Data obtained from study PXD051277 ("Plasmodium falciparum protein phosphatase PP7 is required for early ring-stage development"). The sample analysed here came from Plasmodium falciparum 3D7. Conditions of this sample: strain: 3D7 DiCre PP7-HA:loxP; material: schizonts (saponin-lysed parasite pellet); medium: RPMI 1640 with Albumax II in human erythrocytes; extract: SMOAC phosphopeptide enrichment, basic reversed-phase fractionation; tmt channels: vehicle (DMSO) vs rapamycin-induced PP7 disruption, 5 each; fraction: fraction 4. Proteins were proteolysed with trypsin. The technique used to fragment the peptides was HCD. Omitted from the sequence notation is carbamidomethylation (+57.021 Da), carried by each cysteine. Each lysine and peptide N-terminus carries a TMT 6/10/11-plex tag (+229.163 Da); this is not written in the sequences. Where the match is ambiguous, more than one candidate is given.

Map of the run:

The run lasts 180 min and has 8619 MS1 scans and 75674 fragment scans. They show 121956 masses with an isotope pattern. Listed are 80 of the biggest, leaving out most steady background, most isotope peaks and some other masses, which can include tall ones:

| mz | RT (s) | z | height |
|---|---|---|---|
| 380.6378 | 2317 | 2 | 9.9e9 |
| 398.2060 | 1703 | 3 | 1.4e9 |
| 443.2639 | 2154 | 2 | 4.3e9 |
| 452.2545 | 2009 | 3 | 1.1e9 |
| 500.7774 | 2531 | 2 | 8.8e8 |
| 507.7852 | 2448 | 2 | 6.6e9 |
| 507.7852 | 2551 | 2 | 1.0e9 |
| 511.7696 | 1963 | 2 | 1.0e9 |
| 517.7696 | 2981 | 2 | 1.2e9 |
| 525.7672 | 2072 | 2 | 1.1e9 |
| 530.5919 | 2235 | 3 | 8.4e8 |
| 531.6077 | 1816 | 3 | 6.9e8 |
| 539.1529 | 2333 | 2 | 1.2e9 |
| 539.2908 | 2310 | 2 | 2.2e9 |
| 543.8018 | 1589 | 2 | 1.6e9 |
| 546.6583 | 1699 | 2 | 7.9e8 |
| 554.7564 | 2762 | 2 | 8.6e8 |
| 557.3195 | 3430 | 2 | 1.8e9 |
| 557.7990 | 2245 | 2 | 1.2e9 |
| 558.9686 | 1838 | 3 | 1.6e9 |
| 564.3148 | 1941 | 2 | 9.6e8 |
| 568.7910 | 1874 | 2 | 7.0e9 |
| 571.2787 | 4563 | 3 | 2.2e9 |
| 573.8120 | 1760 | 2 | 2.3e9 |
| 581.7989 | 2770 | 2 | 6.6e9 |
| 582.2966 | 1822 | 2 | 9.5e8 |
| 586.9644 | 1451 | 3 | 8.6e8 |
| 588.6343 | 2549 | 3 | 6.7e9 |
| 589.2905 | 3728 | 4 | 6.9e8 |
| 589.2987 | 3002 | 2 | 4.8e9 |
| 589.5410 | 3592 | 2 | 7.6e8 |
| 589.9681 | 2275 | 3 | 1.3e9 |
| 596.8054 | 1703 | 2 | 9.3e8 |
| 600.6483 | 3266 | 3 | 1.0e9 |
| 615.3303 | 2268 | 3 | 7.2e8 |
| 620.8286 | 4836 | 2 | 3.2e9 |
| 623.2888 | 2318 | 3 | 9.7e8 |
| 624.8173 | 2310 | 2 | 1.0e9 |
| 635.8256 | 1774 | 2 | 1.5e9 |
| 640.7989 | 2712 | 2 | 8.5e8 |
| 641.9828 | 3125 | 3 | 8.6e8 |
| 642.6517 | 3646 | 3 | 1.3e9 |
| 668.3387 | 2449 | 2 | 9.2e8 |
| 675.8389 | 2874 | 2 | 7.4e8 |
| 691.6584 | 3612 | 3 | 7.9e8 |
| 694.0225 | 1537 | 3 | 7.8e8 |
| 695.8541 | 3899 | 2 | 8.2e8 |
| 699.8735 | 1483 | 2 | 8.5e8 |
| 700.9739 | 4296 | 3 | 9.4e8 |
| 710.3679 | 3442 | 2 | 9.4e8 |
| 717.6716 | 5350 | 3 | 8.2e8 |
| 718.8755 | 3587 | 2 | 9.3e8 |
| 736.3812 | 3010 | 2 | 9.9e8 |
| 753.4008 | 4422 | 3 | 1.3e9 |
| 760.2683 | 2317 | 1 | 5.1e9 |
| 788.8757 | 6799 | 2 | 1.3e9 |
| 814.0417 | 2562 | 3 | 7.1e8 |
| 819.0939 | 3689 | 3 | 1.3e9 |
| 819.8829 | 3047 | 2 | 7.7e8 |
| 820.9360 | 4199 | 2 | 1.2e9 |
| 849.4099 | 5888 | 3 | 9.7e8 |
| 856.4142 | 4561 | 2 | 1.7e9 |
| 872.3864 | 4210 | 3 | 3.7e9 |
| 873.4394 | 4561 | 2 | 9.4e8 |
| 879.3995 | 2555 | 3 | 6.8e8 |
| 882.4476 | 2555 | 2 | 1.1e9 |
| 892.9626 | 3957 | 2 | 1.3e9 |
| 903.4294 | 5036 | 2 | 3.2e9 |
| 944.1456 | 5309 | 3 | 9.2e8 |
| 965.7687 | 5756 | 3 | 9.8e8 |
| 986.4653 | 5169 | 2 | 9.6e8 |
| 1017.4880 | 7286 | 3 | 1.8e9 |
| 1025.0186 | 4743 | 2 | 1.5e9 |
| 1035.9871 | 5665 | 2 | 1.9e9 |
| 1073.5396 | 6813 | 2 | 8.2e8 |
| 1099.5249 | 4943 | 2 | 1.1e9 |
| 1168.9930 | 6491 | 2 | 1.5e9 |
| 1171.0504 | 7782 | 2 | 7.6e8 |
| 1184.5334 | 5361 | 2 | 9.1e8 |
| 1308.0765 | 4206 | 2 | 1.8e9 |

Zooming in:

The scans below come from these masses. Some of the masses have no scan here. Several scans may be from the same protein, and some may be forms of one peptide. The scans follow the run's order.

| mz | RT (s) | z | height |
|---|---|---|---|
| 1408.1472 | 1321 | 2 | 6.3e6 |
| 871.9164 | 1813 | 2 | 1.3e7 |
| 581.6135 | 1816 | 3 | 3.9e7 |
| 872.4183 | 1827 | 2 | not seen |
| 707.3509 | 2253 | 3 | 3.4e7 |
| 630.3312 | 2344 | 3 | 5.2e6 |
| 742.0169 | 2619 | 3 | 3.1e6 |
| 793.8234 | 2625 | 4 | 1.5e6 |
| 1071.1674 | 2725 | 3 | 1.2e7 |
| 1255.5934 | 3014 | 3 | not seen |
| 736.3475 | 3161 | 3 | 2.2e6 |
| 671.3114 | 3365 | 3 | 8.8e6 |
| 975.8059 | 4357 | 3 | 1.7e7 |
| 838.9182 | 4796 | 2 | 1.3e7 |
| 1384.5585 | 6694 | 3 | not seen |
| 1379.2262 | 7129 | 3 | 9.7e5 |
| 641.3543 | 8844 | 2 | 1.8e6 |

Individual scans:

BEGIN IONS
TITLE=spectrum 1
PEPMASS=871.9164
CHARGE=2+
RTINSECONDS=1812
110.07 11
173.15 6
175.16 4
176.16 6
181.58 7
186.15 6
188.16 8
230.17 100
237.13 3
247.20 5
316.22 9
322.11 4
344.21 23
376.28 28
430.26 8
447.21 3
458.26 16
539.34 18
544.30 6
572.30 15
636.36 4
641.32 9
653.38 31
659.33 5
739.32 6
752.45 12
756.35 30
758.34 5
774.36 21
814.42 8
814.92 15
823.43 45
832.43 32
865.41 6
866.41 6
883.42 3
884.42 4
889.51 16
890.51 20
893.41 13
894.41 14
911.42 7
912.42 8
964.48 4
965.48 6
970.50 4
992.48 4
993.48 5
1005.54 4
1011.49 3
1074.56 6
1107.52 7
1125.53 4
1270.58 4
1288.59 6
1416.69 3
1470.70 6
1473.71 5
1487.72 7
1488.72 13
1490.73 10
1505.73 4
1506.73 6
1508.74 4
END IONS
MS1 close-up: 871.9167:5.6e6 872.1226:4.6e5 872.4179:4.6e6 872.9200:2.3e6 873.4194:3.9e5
Top candidate: NNNS[+79.9663]DHVNYK
Estimated confidence: 0.99
From: Protein phosphatase PPM6, putative (PF3D7_1309200, Q8IEM2)
Peak identities: 230.17 = intact tag; 653.38 = y3; 756.35 = b5-H3PO4; 376.28 = y1; 344.21 = b1; 539.34 = y2; 889.51 = y5; 458.26 = b2; 572.30 = b3; 894.41 = b6-H3PO4 M+1; 893.41 = b6-H3PO4; 752.45 = y4; 110.07 = imm H; 641.32 = b4-H3PO4; 316.22 = a1; 430.26 = a2; 544.30 = a3; 636.36 = y3-NH3; 992.48 = b7-H3PO4; 447.21 = b6-H3PO4++

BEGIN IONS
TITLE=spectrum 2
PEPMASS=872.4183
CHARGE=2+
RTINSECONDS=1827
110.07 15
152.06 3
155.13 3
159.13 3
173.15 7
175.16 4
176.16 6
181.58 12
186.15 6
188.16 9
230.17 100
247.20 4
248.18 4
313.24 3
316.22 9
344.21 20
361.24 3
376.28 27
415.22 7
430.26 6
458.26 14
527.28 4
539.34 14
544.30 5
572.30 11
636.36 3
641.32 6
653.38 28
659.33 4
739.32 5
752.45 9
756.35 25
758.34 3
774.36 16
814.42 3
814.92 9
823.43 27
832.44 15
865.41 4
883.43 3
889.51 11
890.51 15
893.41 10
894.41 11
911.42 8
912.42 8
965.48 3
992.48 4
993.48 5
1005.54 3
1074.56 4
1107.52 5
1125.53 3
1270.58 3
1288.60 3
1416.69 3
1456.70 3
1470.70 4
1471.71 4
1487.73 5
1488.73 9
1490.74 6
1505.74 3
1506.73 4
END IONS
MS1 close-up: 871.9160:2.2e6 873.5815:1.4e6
Top candidate: NNNS[+79.9663]DHVNYK as its M+1 isotope
Estimated confidence: 0.90
From: Protein phosphatase PPM6, putative (PF3D7_1309200, Q8IEM2)
Peak identities: 230.17 = intact tag; 653.38 = y3; 376.28 = y1; 756.35 = b5-H3PO4; 344.21 = b1; 890.51 = y5 M+1; 110.07 = imm H; 458.26 = b2; 539.34 = y2; 889.51 = y5; 894.41 = b6-H3PO4 M+1; 572.30 = b3; 893.41 = b6-H3PO4; 752.45 = y4; 316.22 = a1; 430.26 = a2; 641.32 = b4-H3PO4; 544.30 = a3; 993.48 = b7-H3PO4 M+1; 992.48 = b7-H3PO4; 636.36 = y3-NH3

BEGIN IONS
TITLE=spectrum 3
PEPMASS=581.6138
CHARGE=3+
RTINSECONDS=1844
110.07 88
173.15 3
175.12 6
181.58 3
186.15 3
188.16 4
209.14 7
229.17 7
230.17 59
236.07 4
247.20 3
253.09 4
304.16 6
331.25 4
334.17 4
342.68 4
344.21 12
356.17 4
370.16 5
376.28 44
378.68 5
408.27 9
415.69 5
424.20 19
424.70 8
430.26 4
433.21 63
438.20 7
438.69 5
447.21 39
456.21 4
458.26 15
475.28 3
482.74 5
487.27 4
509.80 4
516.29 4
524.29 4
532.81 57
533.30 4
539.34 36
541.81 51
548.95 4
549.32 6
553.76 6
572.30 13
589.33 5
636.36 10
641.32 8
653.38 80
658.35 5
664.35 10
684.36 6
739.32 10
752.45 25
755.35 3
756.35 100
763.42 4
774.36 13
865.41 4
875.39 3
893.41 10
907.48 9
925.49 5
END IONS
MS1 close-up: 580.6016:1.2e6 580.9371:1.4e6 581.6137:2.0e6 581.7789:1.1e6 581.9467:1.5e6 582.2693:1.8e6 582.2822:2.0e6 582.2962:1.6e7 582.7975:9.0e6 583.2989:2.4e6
Same neutral mass as scan 1, in a different charge state. The peaks in common include scan 1's b1, b2, b3, y1, y2, y3 and y4.
Top candidate: NNNS[+79.9663]DHVNYK
Estimated confidence: 0.99
From: Protein phosphatase PPM6, putative (PF3D7_1309200, Q8IEM2)
Peak identities: 756.35 = b5-H3PO4; 110.07 = imm H; 653.38 = y3; 230.17 = intact tag; 376.28 = y1; 447.21 = b6-H3PO4++; 539.34 = y2; 752.45 = y4; 458.26 = b2; 572.30 = b3; 344.21 = b1; 893.41 = b6-H3PO4; 636.36 = y3-NH3; 641.32 = b4-H3PO4; 553.76 = b8-H3PO4++; 430.26 = a2; 253.09 = internal DH; 548.95 = precursor-H3PO4+++

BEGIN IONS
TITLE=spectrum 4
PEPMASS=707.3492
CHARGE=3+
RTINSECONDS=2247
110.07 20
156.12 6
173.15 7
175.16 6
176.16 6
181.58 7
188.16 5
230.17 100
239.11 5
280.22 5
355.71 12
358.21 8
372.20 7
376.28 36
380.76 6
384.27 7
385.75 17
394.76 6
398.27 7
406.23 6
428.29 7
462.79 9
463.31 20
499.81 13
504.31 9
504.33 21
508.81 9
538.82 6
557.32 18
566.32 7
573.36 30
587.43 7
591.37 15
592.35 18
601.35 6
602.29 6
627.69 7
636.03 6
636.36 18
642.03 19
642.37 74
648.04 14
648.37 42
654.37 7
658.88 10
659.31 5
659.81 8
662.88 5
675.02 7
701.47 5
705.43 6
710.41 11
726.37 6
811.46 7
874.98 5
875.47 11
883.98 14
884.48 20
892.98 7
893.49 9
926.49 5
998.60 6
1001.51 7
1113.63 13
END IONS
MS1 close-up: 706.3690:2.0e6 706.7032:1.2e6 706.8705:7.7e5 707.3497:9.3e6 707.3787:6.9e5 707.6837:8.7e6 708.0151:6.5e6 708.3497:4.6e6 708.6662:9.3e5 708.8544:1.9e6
Top candidate: KNS[+79.9663]IDDTHS[+79.9663]QK
Estimated confidence: 0.90
Lower-ranked matches: KNS[+79.9663]IDDT[+79.9663]HSQK (confidence 0.05)
The site of the modification is ambiguous.
From: Protein phosphatase PPM6, putative (PF3D7_1309200, Q8IEM2)
Peak identities for the first candidate: 230.17 = intact tag; 376.28 = y1; 573.36 = y3-H3PO4; 504.33 = y2; 110.07 = imm H; 557.32 = b6-H3PO4++; 385.75 = b3-H3PO4++; 1113.63 = b6-H3PO4; 499.81 = b5-H3PO4++; 355.71 = y4-H3PO4++; 710.41 = y4-H3PO4; 587.43 = b1; 811.46 = y5-H3PO4; 998.60 = b5-H3PO4; 406.23 = y5-H3PO4++; 926.49 = y6-H3PO4; 701.47 = b2

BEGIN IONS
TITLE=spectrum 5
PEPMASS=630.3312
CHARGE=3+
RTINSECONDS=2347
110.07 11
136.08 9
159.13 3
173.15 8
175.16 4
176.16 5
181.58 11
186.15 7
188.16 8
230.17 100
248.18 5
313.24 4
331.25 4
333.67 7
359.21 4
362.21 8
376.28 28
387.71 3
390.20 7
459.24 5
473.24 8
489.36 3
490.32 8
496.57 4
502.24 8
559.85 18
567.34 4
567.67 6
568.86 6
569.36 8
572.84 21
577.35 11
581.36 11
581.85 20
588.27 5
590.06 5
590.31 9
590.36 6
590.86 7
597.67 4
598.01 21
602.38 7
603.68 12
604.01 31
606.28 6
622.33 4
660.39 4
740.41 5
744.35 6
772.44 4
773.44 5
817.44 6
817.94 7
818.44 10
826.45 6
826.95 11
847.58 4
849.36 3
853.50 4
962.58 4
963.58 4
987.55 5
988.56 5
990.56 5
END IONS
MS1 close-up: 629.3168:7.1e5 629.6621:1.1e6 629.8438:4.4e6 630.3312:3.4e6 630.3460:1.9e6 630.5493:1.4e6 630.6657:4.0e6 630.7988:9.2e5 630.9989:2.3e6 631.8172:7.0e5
Top candidate: CT[+79.9663]DENINKK
Estimated confidence: 0.90
From: Protein phosphatase PPM6, putative (PF3D7_1309200, Q8IEM2)
Peak identities: 230.17 = intact tag; 376.28 = y1; 473.24 = b2-H3PO4; 362.21 = a1; 390.20 = b1; 602.38 = y6++; 588.27 = b3-H3PO4; 597.67 = precursor-H3PO4+++; 847.58 = y3

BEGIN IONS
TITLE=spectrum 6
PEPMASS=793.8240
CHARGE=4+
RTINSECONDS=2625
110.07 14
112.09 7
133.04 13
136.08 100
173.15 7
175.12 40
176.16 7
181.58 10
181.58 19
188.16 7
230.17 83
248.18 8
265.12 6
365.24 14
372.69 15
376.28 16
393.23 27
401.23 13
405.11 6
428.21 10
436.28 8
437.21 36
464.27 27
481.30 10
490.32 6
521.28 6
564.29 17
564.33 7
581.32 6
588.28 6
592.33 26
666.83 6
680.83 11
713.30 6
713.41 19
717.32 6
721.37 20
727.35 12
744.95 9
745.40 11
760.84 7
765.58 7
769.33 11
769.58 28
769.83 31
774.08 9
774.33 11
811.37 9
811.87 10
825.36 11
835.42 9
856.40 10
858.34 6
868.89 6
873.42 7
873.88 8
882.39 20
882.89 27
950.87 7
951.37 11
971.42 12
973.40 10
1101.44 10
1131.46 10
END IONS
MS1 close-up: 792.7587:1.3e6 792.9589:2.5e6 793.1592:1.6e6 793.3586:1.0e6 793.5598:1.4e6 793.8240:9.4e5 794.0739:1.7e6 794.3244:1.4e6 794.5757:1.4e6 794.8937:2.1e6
Top candidate: YAQENNS[+79.9663]RGECENYCDEYYSRR
Estimated confidence: 0.99
From: Protein phosphatase PPM6, putative (PF3D7_1309200, Q8IEM2)
Peak identities: 136.08 = imm Y; 230.17 = intact tag; 175.12 = y1; 437.21 = y6++; 769.83 = precursor-H3PO4++++ M+2; 769.58 = precursor-H3PO4++++ M+1; 464.27 = b2; 882.89 = b13-H3PO4++ M+1; 393.23 = b1; 592.33 = b3; 721.37 = b4; 882.39 = b13-H3PO4++; 564.29 = y4-NH3; 372.69 = y5++; 365.24 = a1; 401.23 = y3-NH3; 133.04 = imm C(cam); 727.35 = y5-NH3; 971.42 = y7-NH3; 951.37 = y14++ M+1; 825.36 = b12-H3PO4++; 769.33 = precursor-H3PO4++++; 680.83 = b10-H3PO4++; 856.40 = y6-NH3; 1101.44 = b16-H3PO4++; 1131.46 = y8-NH3; 428.21 = y6-H2O++; 835.42 = b5; 436.28 = a2; 760.84 = b11-H3PO4++; 873.42 = y6; 950.87 = y14++; 564.33 = a3; 112.09 = imm R-NH3; 405.11 = internal CDE; 713.30 = y10++; 581.32 = y4

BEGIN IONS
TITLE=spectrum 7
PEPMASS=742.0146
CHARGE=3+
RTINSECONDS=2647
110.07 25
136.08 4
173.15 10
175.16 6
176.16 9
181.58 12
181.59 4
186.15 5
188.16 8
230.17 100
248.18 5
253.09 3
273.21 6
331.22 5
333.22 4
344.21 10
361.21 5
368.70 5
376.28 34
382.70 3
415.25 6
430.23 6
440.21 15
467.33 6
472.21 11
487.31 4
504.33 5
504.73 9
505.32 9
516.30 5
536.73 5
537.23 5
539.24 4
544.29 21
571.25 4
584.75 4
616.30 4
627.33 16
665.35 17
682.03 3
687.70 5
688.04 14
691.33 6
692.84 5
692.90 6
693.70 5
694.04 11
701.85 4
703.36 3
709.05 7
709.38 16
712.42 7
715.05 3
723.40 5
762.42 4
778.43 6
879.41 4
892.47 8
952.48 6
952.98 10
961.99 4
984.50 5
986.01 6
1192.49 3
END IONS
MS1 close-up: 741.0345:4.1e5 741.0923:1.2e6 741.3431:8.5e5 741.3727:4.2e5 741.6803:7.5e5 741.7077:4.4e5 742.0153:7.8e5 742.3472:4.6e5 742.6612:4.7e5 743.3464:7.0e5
Top candidate: NAEM[+15.9949]HDECVNICEK as its M+1 isotope
Estimated confidence: 0.99
From: Serine repeat antigen 4 (PF3D7_0207700, O96164)
Peak identities: 230.17 = intact tag; 376.28 = y1; 110.07 = imm H; 544.29 = b3; 665.35 = y3; 627.33 = b4-CH4SO; 472.21 = b6++; 344.21 = b1; 505.32 = y2; 892.47 = y5; 415.25 = b2; 778.43 = y4; 691.33 = b4; 537.23 = b7++ M+1; 536.73 = b7++; 516.30 = a3; 879.41 = b6-CH4SO; 487.31 = y2-H2O

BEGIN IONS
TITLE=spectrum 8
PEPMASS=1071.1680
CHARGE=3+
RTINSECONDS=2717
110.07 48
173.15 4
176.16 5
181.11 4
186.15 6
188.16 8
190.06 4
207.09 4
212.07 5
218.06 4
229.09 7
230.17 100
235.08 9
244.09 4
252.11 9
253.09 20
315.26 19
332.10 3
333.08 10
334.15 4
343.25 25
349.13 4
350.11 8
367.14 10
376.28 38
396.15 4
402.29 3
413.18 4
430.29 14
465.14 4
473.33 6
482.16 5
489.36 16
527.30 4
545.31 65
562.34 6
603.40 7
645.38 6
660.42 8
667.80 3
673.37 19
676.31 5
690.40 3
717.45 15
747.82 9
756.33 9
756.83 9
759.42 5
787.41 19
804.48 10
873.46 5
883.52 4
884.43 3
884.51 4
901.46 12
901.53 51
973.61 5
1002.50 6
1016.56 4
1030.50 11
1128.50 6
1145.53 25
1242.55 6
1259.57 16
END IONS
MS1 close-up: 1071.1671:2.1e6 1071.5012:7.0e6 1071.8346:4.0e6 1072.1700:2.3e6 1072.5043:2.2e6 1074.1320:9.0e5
Top candidate: LSDQNNEDNHDVNNNNEDPSGGNLK
Estimated confidence: 0.99
From: Uncharacterized protein (PF3D7_1369500, A0A5K1K8X7)
Peak identities: 230.17 = intact tag; 545.31 = b3; 901.53 = y7; 110.07 = imm H; 376.28 = y1; 343.25 = b1; 1145.53 = b8; 253.09 = internal HD; 673.37 = b4; 315.26 = a1; 787.41 = b5; 1259.57 = b9; 489.36 = y2; 717.45 = y5; 430.29 = b2; 901.46 = b6; 1030.50 = b7; 804.48 = y6; 367.14 = internal DNH; 747.82 = b11-NH3++; 756.83 = b11++ M+1; 756.33 = b11++; 252.11 = internal NH; 660.42 = y4; 229.09 = internal NN; 603.40 = y3; 1242.55 = b9-NH3; 645.38 = a4; 1128.50 = b8-NH3; 1002.50 = a7; 482.16 = internal DNHD; 759.42 = a5; 873.46 = a6; 883.52 = y7-H2O; 413.18 = internal PSGGN; 884.51 = y7-NH3; 527.30 = b3-H2O; 244.09 = internal DQ; 1016.56 = y8; 884.43 = b6-NH3; 402.29 = a2

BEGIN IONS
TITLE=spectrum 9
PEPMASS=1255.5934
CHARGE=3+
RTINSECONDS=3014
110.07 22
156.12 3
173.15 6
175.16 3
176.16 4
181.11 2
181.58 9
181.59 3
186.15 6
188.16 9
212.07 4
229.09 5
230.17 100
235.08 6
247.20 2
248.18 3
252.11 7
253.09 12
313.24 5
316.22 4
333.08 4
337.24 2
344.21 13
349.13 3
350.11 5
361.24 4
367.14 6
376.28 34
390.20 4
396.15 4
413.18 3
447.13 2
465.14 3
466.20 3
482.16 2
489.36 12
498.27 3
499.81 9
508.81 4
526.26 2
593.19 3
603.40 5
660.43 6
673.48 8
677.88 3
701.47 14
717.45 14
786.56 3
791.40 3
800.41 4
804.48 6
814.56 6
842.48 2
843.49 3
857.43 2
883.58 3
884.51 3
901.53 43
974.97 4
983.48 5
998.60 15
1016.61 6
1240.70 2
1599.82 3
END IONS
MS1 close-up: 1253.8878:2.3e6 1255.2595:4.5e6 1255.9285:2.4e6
Top candidate: NKLS[+79.9663]DQNNEDNHDVNNNNEDPSGGNLK as its M+2 isotope
Estimated confidence: 0.60
Lower-ranked matches: NKLS[+79.9663]DQNNEDN[+0.9840]HDVNNNNEDPSGGNLK as its M+1 isotope (confidence 0.20); NKLS[+79.9663]DQNN[+0.9840]EDNHDVNNNNEDPSGGNLK as its M+1 isotope (confidence 0.15)
The extra dalton could be deamidation or an isotope peak.
From: Uncharacterized protein (PF3D7_1369500, A0A5K1K8X7)
Peak identities for the first candidate: 230.17 = intact tag; 901.53 = y7; 376.28 = y1; 110.07 = imm H; 998.60 = b5-H3PO4; 701.47 = b2; 717.45 = y5; 344.21 = b1; 489.36 = y2; 253.09 = internal HD; 499.81 = b5-H3PO4++; 673.48 = a2; 252.11 = internal NH; 814.56 = b3; 660.43 = y4; 367.14 = internal DNH; 804.48 = y6; 603.40 = y3; 229.09 = internal NN; 316.22 = a1; 883.58 = b4-H3PO4; 466.20 = internal NHDV; 786.56 = a3; 413.18 = internal PSGGN; 677.88 = b8-H3PO4++; 482.16 = internal DNHD; 526.26 = internal PSGGNL; 1240.70 = b7-H3PO4

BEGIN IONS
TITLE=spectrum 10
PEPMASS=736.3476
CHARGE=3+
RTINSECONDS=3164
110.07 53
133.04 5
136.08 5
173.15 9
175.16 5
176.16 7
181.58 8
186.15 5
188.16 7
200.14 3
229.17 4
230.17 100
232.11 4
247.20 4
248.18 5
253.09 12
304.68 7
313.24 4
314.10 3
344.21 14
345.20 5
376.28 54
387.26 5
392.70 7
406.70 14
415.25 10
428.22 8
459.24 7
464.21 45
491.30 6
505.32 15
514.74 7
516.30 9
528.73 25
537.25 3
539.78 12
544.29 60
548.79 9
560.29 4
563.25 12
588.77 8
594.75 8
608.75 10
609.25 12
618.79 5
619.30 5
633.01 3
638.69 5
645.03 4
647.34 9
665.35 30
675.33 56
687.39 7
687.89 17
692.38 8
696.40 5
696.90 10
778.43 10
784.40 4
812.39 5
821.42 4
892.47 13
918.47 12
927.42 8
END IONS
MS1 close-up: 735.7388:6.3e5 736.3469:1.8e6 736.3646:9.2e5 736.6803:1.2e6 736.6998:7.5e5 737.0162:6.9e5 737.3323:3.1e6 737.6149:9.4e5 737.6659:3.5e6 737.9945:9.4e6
Top candidate: NAEMHDECVNICEK
Estimated confidence: 0.99
From: Serine repeat antigen 4 (PF3D7_0207700, O96164)
Peak identities: 230.17 = intact tag; 544.29 = b3; 675.33 = b4; 376.28 = y1; 110.07 = imm H; 464.21 = b6++; 665.35 = y3; 528.73 = b7++; 505.32 = y2; 406.70 = b5++; 344.21 = b1; 892.47 = y5; 609.25 = b8++ M+1; 253.09 = internal HD; 778.43 = y4; 415.25 = b2; 608.75 = b8++; 647.34 = y3-H2O; 516.30 = a3; 927.42 = b6; 812.39 = b5; 133.04 = imm C(cam); 387.26 = a2; 784.40 = a5

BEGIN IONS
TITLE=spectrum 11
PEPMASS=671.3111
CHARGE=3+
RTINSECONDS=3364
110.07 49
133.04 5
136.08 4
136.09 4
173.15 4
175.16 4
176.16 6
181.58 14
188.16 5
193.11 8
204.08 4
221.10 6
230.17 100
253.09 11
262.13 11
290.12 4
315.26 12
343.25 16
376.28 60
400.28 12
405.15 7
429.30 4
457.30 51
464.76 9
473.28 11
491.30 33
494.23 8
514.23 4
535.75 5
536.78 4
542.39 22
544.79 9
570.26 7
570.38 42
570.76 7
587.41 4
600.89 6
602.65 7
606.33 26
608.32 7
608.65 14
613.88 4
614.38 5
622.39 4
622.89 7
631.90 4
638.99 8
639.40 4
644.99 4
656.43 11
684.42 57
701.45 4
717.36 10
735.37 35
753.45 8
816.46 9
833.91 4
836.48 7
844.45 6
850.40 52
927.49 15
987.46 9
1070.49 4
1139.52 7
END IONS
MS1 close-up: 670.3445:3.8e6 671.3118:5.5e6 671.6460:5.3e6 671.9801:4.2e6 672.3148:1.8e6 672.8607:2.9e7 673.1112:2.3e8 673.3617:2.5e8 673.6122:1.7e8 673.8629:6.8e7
Top candidate: LGGLNCT[+79.9663]HDEDDK
Estimated confidence: 0.99
From: Protein phosphatase PPM6, putative (PF3D7_1309200, Q8IEM2)
Peak identities: 230.17 = intact tag; 376.28 = y1; 684.42 = b5; 850.40 = y5; 457.30 = b3; 110.07 = imm H; 570.38 = b4; 735.37 = y4; 491.30 = y2; 606.33 = y3; 542.39 = a4; 343.25 = b1; 927.49 = b7-H3PO4; 315.26 = a1; 400.28 = b2; 253.09 = internal HD; 656.43 = a5; 717.36 = y4-H2O; 816.46 = a6; 987.46 = y6; 494.23 = y6++; 844.45 = b6; 133.04 = imm C(cam); 535.75 = y7-H3PO4++; 429.30 = a3; 1070.49 = y7-H3PO4

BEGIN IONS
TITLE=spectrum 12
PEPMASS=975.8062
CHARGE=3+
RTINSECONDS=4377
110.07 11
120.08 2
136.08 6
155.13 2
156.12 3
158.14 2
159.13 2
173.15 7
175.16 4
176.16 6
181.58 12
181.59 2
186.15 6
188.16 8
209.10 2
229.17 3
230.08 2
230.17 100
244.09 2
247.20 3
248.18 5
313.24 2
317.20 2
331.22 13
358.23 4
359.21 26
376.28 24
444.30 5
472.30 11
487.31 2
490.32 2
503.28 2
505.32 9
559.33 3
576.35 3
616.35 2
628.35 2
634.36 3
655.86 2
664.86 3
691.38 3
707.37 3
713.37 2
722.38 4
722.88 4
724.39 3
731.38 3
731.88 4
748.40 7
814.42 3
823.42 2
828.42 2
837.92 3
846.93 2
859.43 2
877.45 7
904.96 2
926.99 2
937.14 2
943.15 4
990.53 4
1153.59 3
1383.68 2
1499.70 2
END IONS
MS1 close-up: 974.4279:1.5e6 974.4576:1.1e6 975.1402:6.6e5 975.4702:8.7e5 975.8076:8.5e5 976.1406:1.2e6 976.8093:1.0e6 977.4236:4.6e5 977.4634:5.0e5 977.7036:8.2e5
Top candidate: EISS[+79.9663]NKNDDTEYIENEEK as its M+1 isotope
Estimated confidence: 0.95
From: Pre-mRNA-processing factor 17 (PF3D7_1220100, Q8I5L1)
Peak identities: 230.17 = intact tag; 359.21 = b1; 376.28 = y1; 331.22 = a1; 472.30 = b2; 505.32 = y2; 877.45 = y5; 748.40 = y4; 136.08 = imm Y; 444.30 = a2; 722.88 = b9-H3PO4++ M+1; 990.53 = y6; 722.38 = b9-H3PO4++; 634.36 = y3; 1153.59 = y7; 731.38 = y4-NH3; 664.86 = b8-H3PO4++; 559.33 = b3; 616.35 = y3-H2O; 1383.68 = y9; 487.31 = y2-H2O; 859.43 = y5-H2O; 628.35 = b4-H3PO4

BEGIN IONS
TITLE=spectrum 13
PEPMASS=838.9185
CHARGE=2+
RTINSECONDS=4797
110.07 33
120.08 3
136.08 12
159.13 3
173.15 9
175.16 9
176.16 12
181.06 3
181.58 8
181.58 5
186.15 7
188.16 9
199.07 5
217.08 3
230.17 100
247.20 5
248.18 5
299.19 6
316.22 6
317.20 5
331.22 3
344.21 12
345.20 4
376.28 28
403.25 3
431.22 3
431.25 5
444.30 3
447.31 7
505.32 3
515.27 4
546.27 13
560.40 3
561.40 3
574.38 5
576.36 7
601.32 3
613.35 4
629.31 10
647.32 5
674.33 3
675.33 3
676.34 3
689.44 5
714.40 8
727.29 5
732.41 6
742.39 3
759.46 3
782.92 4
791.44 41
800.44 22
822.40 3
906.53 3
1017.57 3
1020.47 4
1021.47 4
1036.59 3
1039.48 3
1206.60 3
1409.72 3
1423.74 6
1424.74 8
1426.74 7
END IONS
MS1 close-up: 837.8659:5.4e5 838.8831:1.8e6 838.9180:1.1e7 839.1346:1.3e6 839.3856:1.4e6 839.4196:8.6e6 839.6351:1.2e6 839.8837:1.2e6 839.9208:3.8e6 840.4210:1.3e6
Top candidate: NSDQFS[+79.9663]ELAK
Estimated confidence: 0.99
From: Protein phosphatase PPM6, putative (PF3D7_1309200, Q8IEM2)
Peak identities: 230.17 = intact tag; 376.28 = y1; 546.27 = b3; 344.21 = b1; 447.31 = y2; 316.22 = a1; 689.44 = y4; 431.25 = b2; 120.08 = imm F; 560.40 = y3; 403.25 = a2; 674.33 = b4

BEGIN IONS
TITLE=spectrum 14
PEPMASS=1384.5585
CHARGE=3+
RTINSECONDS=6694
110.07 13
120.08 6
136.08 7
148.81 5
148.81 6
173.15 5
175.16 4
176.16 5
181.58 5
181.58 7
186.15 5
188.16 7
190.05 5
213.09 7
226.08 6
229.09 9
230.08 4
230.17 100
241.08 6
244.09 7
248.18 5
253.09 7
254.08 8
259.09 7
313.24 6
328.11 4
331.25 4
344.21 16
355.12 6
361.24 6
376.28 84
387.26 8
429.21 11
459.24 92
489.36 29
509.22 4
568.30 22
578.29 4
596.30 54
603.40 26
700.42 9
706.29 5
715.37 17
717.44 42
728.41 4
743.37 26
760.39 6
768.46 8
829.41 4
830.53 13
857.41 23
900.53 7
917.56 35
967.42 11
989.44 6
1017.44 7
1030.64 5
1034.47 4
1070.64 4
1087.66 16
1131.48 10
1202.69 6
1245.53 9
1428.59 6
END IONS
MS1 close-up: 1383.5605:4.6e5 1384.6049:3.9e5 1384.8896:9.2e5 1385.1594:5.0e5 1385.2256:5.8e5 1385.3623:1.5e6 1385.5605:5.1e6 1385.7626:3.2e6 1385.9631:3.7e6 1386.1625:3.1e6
Top candidate: NDHFNCNNS[+79.9663]NIS[+79.9663]S[+79.9663]DENENNM[+15.9949]NDGISINNIK
Estimated confidence: 0.85
Lower-ranked matches: something else (confidence 0.15)
From: Protein phosphatase PPM6, putative (PF3D7_1309200, Q8IEM2)
Peak identities: 230.17 = intact tag; 459.24 = b2; 376.28 = y1; 596.30 = b3; 717.44 = y4; 917.56 = y6; 489.36 = y2; 743.37 = b4; 603.40 = y3; 857.41 = b5; 568.30 = a3; 715.37 = a4; 344.21 = b1; 1087.66 = y8; 110.07 = imm H; 830.53 = y5; 429.21 = b5++; 1131.48 = b7; 700.42 = y4-NH3; 229.09 = internal NN; 1245.53 = b8; 244.09 = internal EN; 900.53 = y6-NH3; 253.09 = internal DH; 1017.44 = b6; 989.44 = a6; 226.08 = internal EN-H2O; 120.08 = imm F; 1428.59 = b10-H3PO4; 1202.69 = y9; 1030.64 = y7; 829.41 = a5; 578.29 = b3-H2O; 230.08 = internal ND; 1070.64 = y8-NH3; 509.22 = b6++

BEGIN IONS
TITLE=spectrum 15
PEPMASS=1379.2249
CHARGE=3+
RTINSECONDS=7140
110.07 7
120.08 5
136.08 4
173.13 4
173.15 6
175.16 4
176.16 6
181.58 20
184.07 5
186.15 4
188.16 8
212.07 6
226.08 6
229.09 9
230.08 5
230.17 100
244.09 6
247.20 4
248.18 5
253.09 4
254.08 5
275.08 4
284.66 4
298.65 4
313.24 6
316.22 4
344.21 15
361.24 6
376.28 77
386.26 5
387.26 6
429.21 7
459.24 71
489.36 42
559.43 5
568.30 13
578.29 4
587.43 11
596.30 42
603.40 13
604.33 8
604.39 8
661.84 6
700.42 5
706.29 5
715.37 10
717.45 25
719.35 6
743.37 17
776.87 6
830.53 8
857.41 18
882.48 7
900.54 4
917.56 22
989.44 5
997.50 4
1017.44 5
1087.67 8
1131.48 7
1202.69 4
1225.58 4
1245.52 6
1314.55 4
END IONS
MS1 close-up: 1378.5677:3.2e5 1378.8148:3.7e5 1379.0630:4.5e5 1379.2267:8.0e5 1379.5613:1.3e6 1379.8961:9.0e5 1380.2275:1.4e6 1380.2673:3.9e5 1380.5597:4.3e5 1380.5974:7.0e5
Relative to scan 14, this peptide measures about 16.00 Da lighter. Shared peaks include scan 14's y1, y2, y3, y4, y5, y6, y8 and y9.
Top candidate: NDHFNCNNS[+79.9663]NIS[+79.9663]S[+79.9663]DENENNMNDGISINNIK
Estimated confidence: 0.85
Lower-ranked matches: something else (confidence 0.15)
From: Protein phosphatase PPM6, putative (PF3D7_1309200, Q8IEM2)
Peak identities: 230.17 = intact tag; 376.28 = y1; 459.24 = b2; 596.30 = b3; 489.36 = y2; 717.45 = y4; 917.56 = y6; 857.41 = b5; 743.37 = b4; 344.21 = b1; 568.30 = a3; 603.40 = y3; 715.37 = a4; 229.09 = internal NN; 830.53 = y5; 1087.67 = y8; 429.21 = b5++; 1131.48 = b7; 110.07 = imm H; 1245.52 = b8; 244.09 = internal EN; 226.08 = internal EN-H2O; 230.08 = internal ND; 700.42 = y4-NH3; 1017.44 = b6; 120.08 = imm F; 989.44 = a6; 900.54 = y6-NH3; 316.22 = a1; 298.65 = b3++; 1202.69 = y9; 253.09 = internal DH; 275.08 = internal NC; 578.29 = b3-H2O; 1314.55 = b9-H3PO4

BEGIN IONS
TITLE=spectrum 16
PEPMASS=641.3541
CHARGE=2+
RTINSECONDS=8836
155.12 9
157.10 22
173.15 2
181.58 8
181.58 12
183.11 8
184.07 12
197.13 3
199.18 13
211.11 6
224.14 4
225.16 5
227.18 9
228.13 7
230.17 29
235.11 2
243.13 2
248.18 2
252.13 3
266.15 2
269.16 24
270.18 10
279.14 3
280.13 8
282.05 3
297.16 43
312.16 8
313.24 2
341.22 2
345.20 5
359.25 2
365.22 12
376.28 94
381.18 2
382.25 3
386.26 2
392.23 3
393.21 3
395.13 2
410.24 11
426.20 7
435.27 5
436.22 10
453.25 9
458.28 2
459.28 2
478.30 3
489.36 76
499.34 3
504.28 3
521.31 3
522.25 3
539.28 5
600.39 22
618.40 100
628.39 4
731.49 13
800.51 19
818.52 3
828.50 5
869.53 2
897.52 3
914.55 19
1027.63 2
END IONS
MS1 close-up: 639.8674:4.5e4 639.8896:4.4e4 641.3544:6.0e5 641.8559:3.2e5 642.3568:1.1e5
Top candidate: unknown

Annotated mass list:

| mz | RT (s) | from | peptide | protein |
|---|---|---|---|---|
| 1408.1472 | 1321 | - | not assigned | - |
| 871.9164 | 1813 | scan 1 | NNNS[+79.9663]DHVNYK | Protein phosphatase PPM6, putative (Q8IEM2) |
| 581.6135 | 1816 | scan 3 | NNNS[+79.9663]DHVNYK | Protein phosphatase PPM6, putative (Q8IEM2) |
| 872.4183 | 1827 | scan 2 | NNNS[+79.9663]DHVNYK as its M+1 isotope | Protein phosphatase PPM6, putative (Q8IEM2) |
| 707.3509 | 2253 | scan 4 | KNS[+79.9663]IDDTHS[+79.9663]QK (site uncertain) | Protein phosphatase PPM6, putative (Q8IEM2) |
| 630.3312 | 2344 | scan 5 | CT[+79.9663]DENINKK | Protein phosphatase PPM6, putative (Q8IEM2) |
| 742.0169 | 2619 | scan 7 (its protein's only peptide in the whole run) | NAEM[+15.9949]HDECVNICEK as its M+1 isotope | Serine repeat antigen 4 (O96164) (rests on one peptide) |
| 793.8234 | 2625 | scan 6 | YAQENNS[+79.9663]RGECENYCDEYYSRR | Protein phosphatase PPM6, putative (Q8IEM2) |
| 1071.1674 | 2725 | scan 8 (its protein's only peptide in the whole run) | LSDQNNEDNHDVNNNNEDPSGGNLK | Uncharacterized protein (A0A5K1K8X7) (rests on one peptide) |
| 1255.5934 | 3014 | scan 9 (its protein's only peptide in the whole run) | NKLS[+79.9663]DQNNEDNHDVNNNNEDPSGGNLK as its M+2 isotope (uncertain) | Uncharacterized protein (A0A5K1K8X7) (rests on one peptide) |
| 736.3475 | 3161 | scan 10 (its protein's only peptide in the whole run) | NAEMHDECVNICEK | Serine repeat antigen 4 (O96164) (rests on one peptide) |
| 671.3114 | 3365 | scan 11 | LGGLNCT[+79.9663]HDEDDK | Protein phosphatase PPM6, putative (Q8IEM2) |
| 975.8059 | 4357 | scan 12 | EISS[+79.9663]NKNDDTEYIENEEK as its M+1 isotope | Pre-mRNA-processing factor 17 (Q8I5L1) |
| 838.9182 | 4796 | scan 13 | NSDQFS[+79.9663]ELAK | Protein phosphatase PPM6, putative (Q8IEM2) |
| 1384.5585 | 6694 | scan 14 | NDHFNCNNS[+79.9663]NIS[+79.9663]S[+79.9663]DENENNM[+15.9949]NDGISINNIK | Protein phosphatase PPM6, putative (Q8IEM2) |
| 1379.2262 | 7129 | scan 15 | NDHFNCNNS[+79.9663]NIS[+79.9663]S[+79.9663]DENENNMNDGISINNIK | Protein phosphatase PPM6, putative (Q8IEM2) |
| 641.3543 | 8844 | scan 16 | not assigned | - |

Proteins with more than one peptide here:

- Scans 1, 2, 3, 4, 5, 6, 11, 13, 14 and 15: 7 peptides of Protein phosphatase PPM6, putative (PF3D7_1309200, Q8IEM2). These scans cover residues 21-31, 41-62, 86-115, 152-171, 236-248 and 252-260 of its 827 residues.
- Scans 8 and 9: 2 peptides of Uncharacterized protein (PF3D7_1369500, A0A5K1K8X7). These scans cover residues 275-301 of its 1106 residues.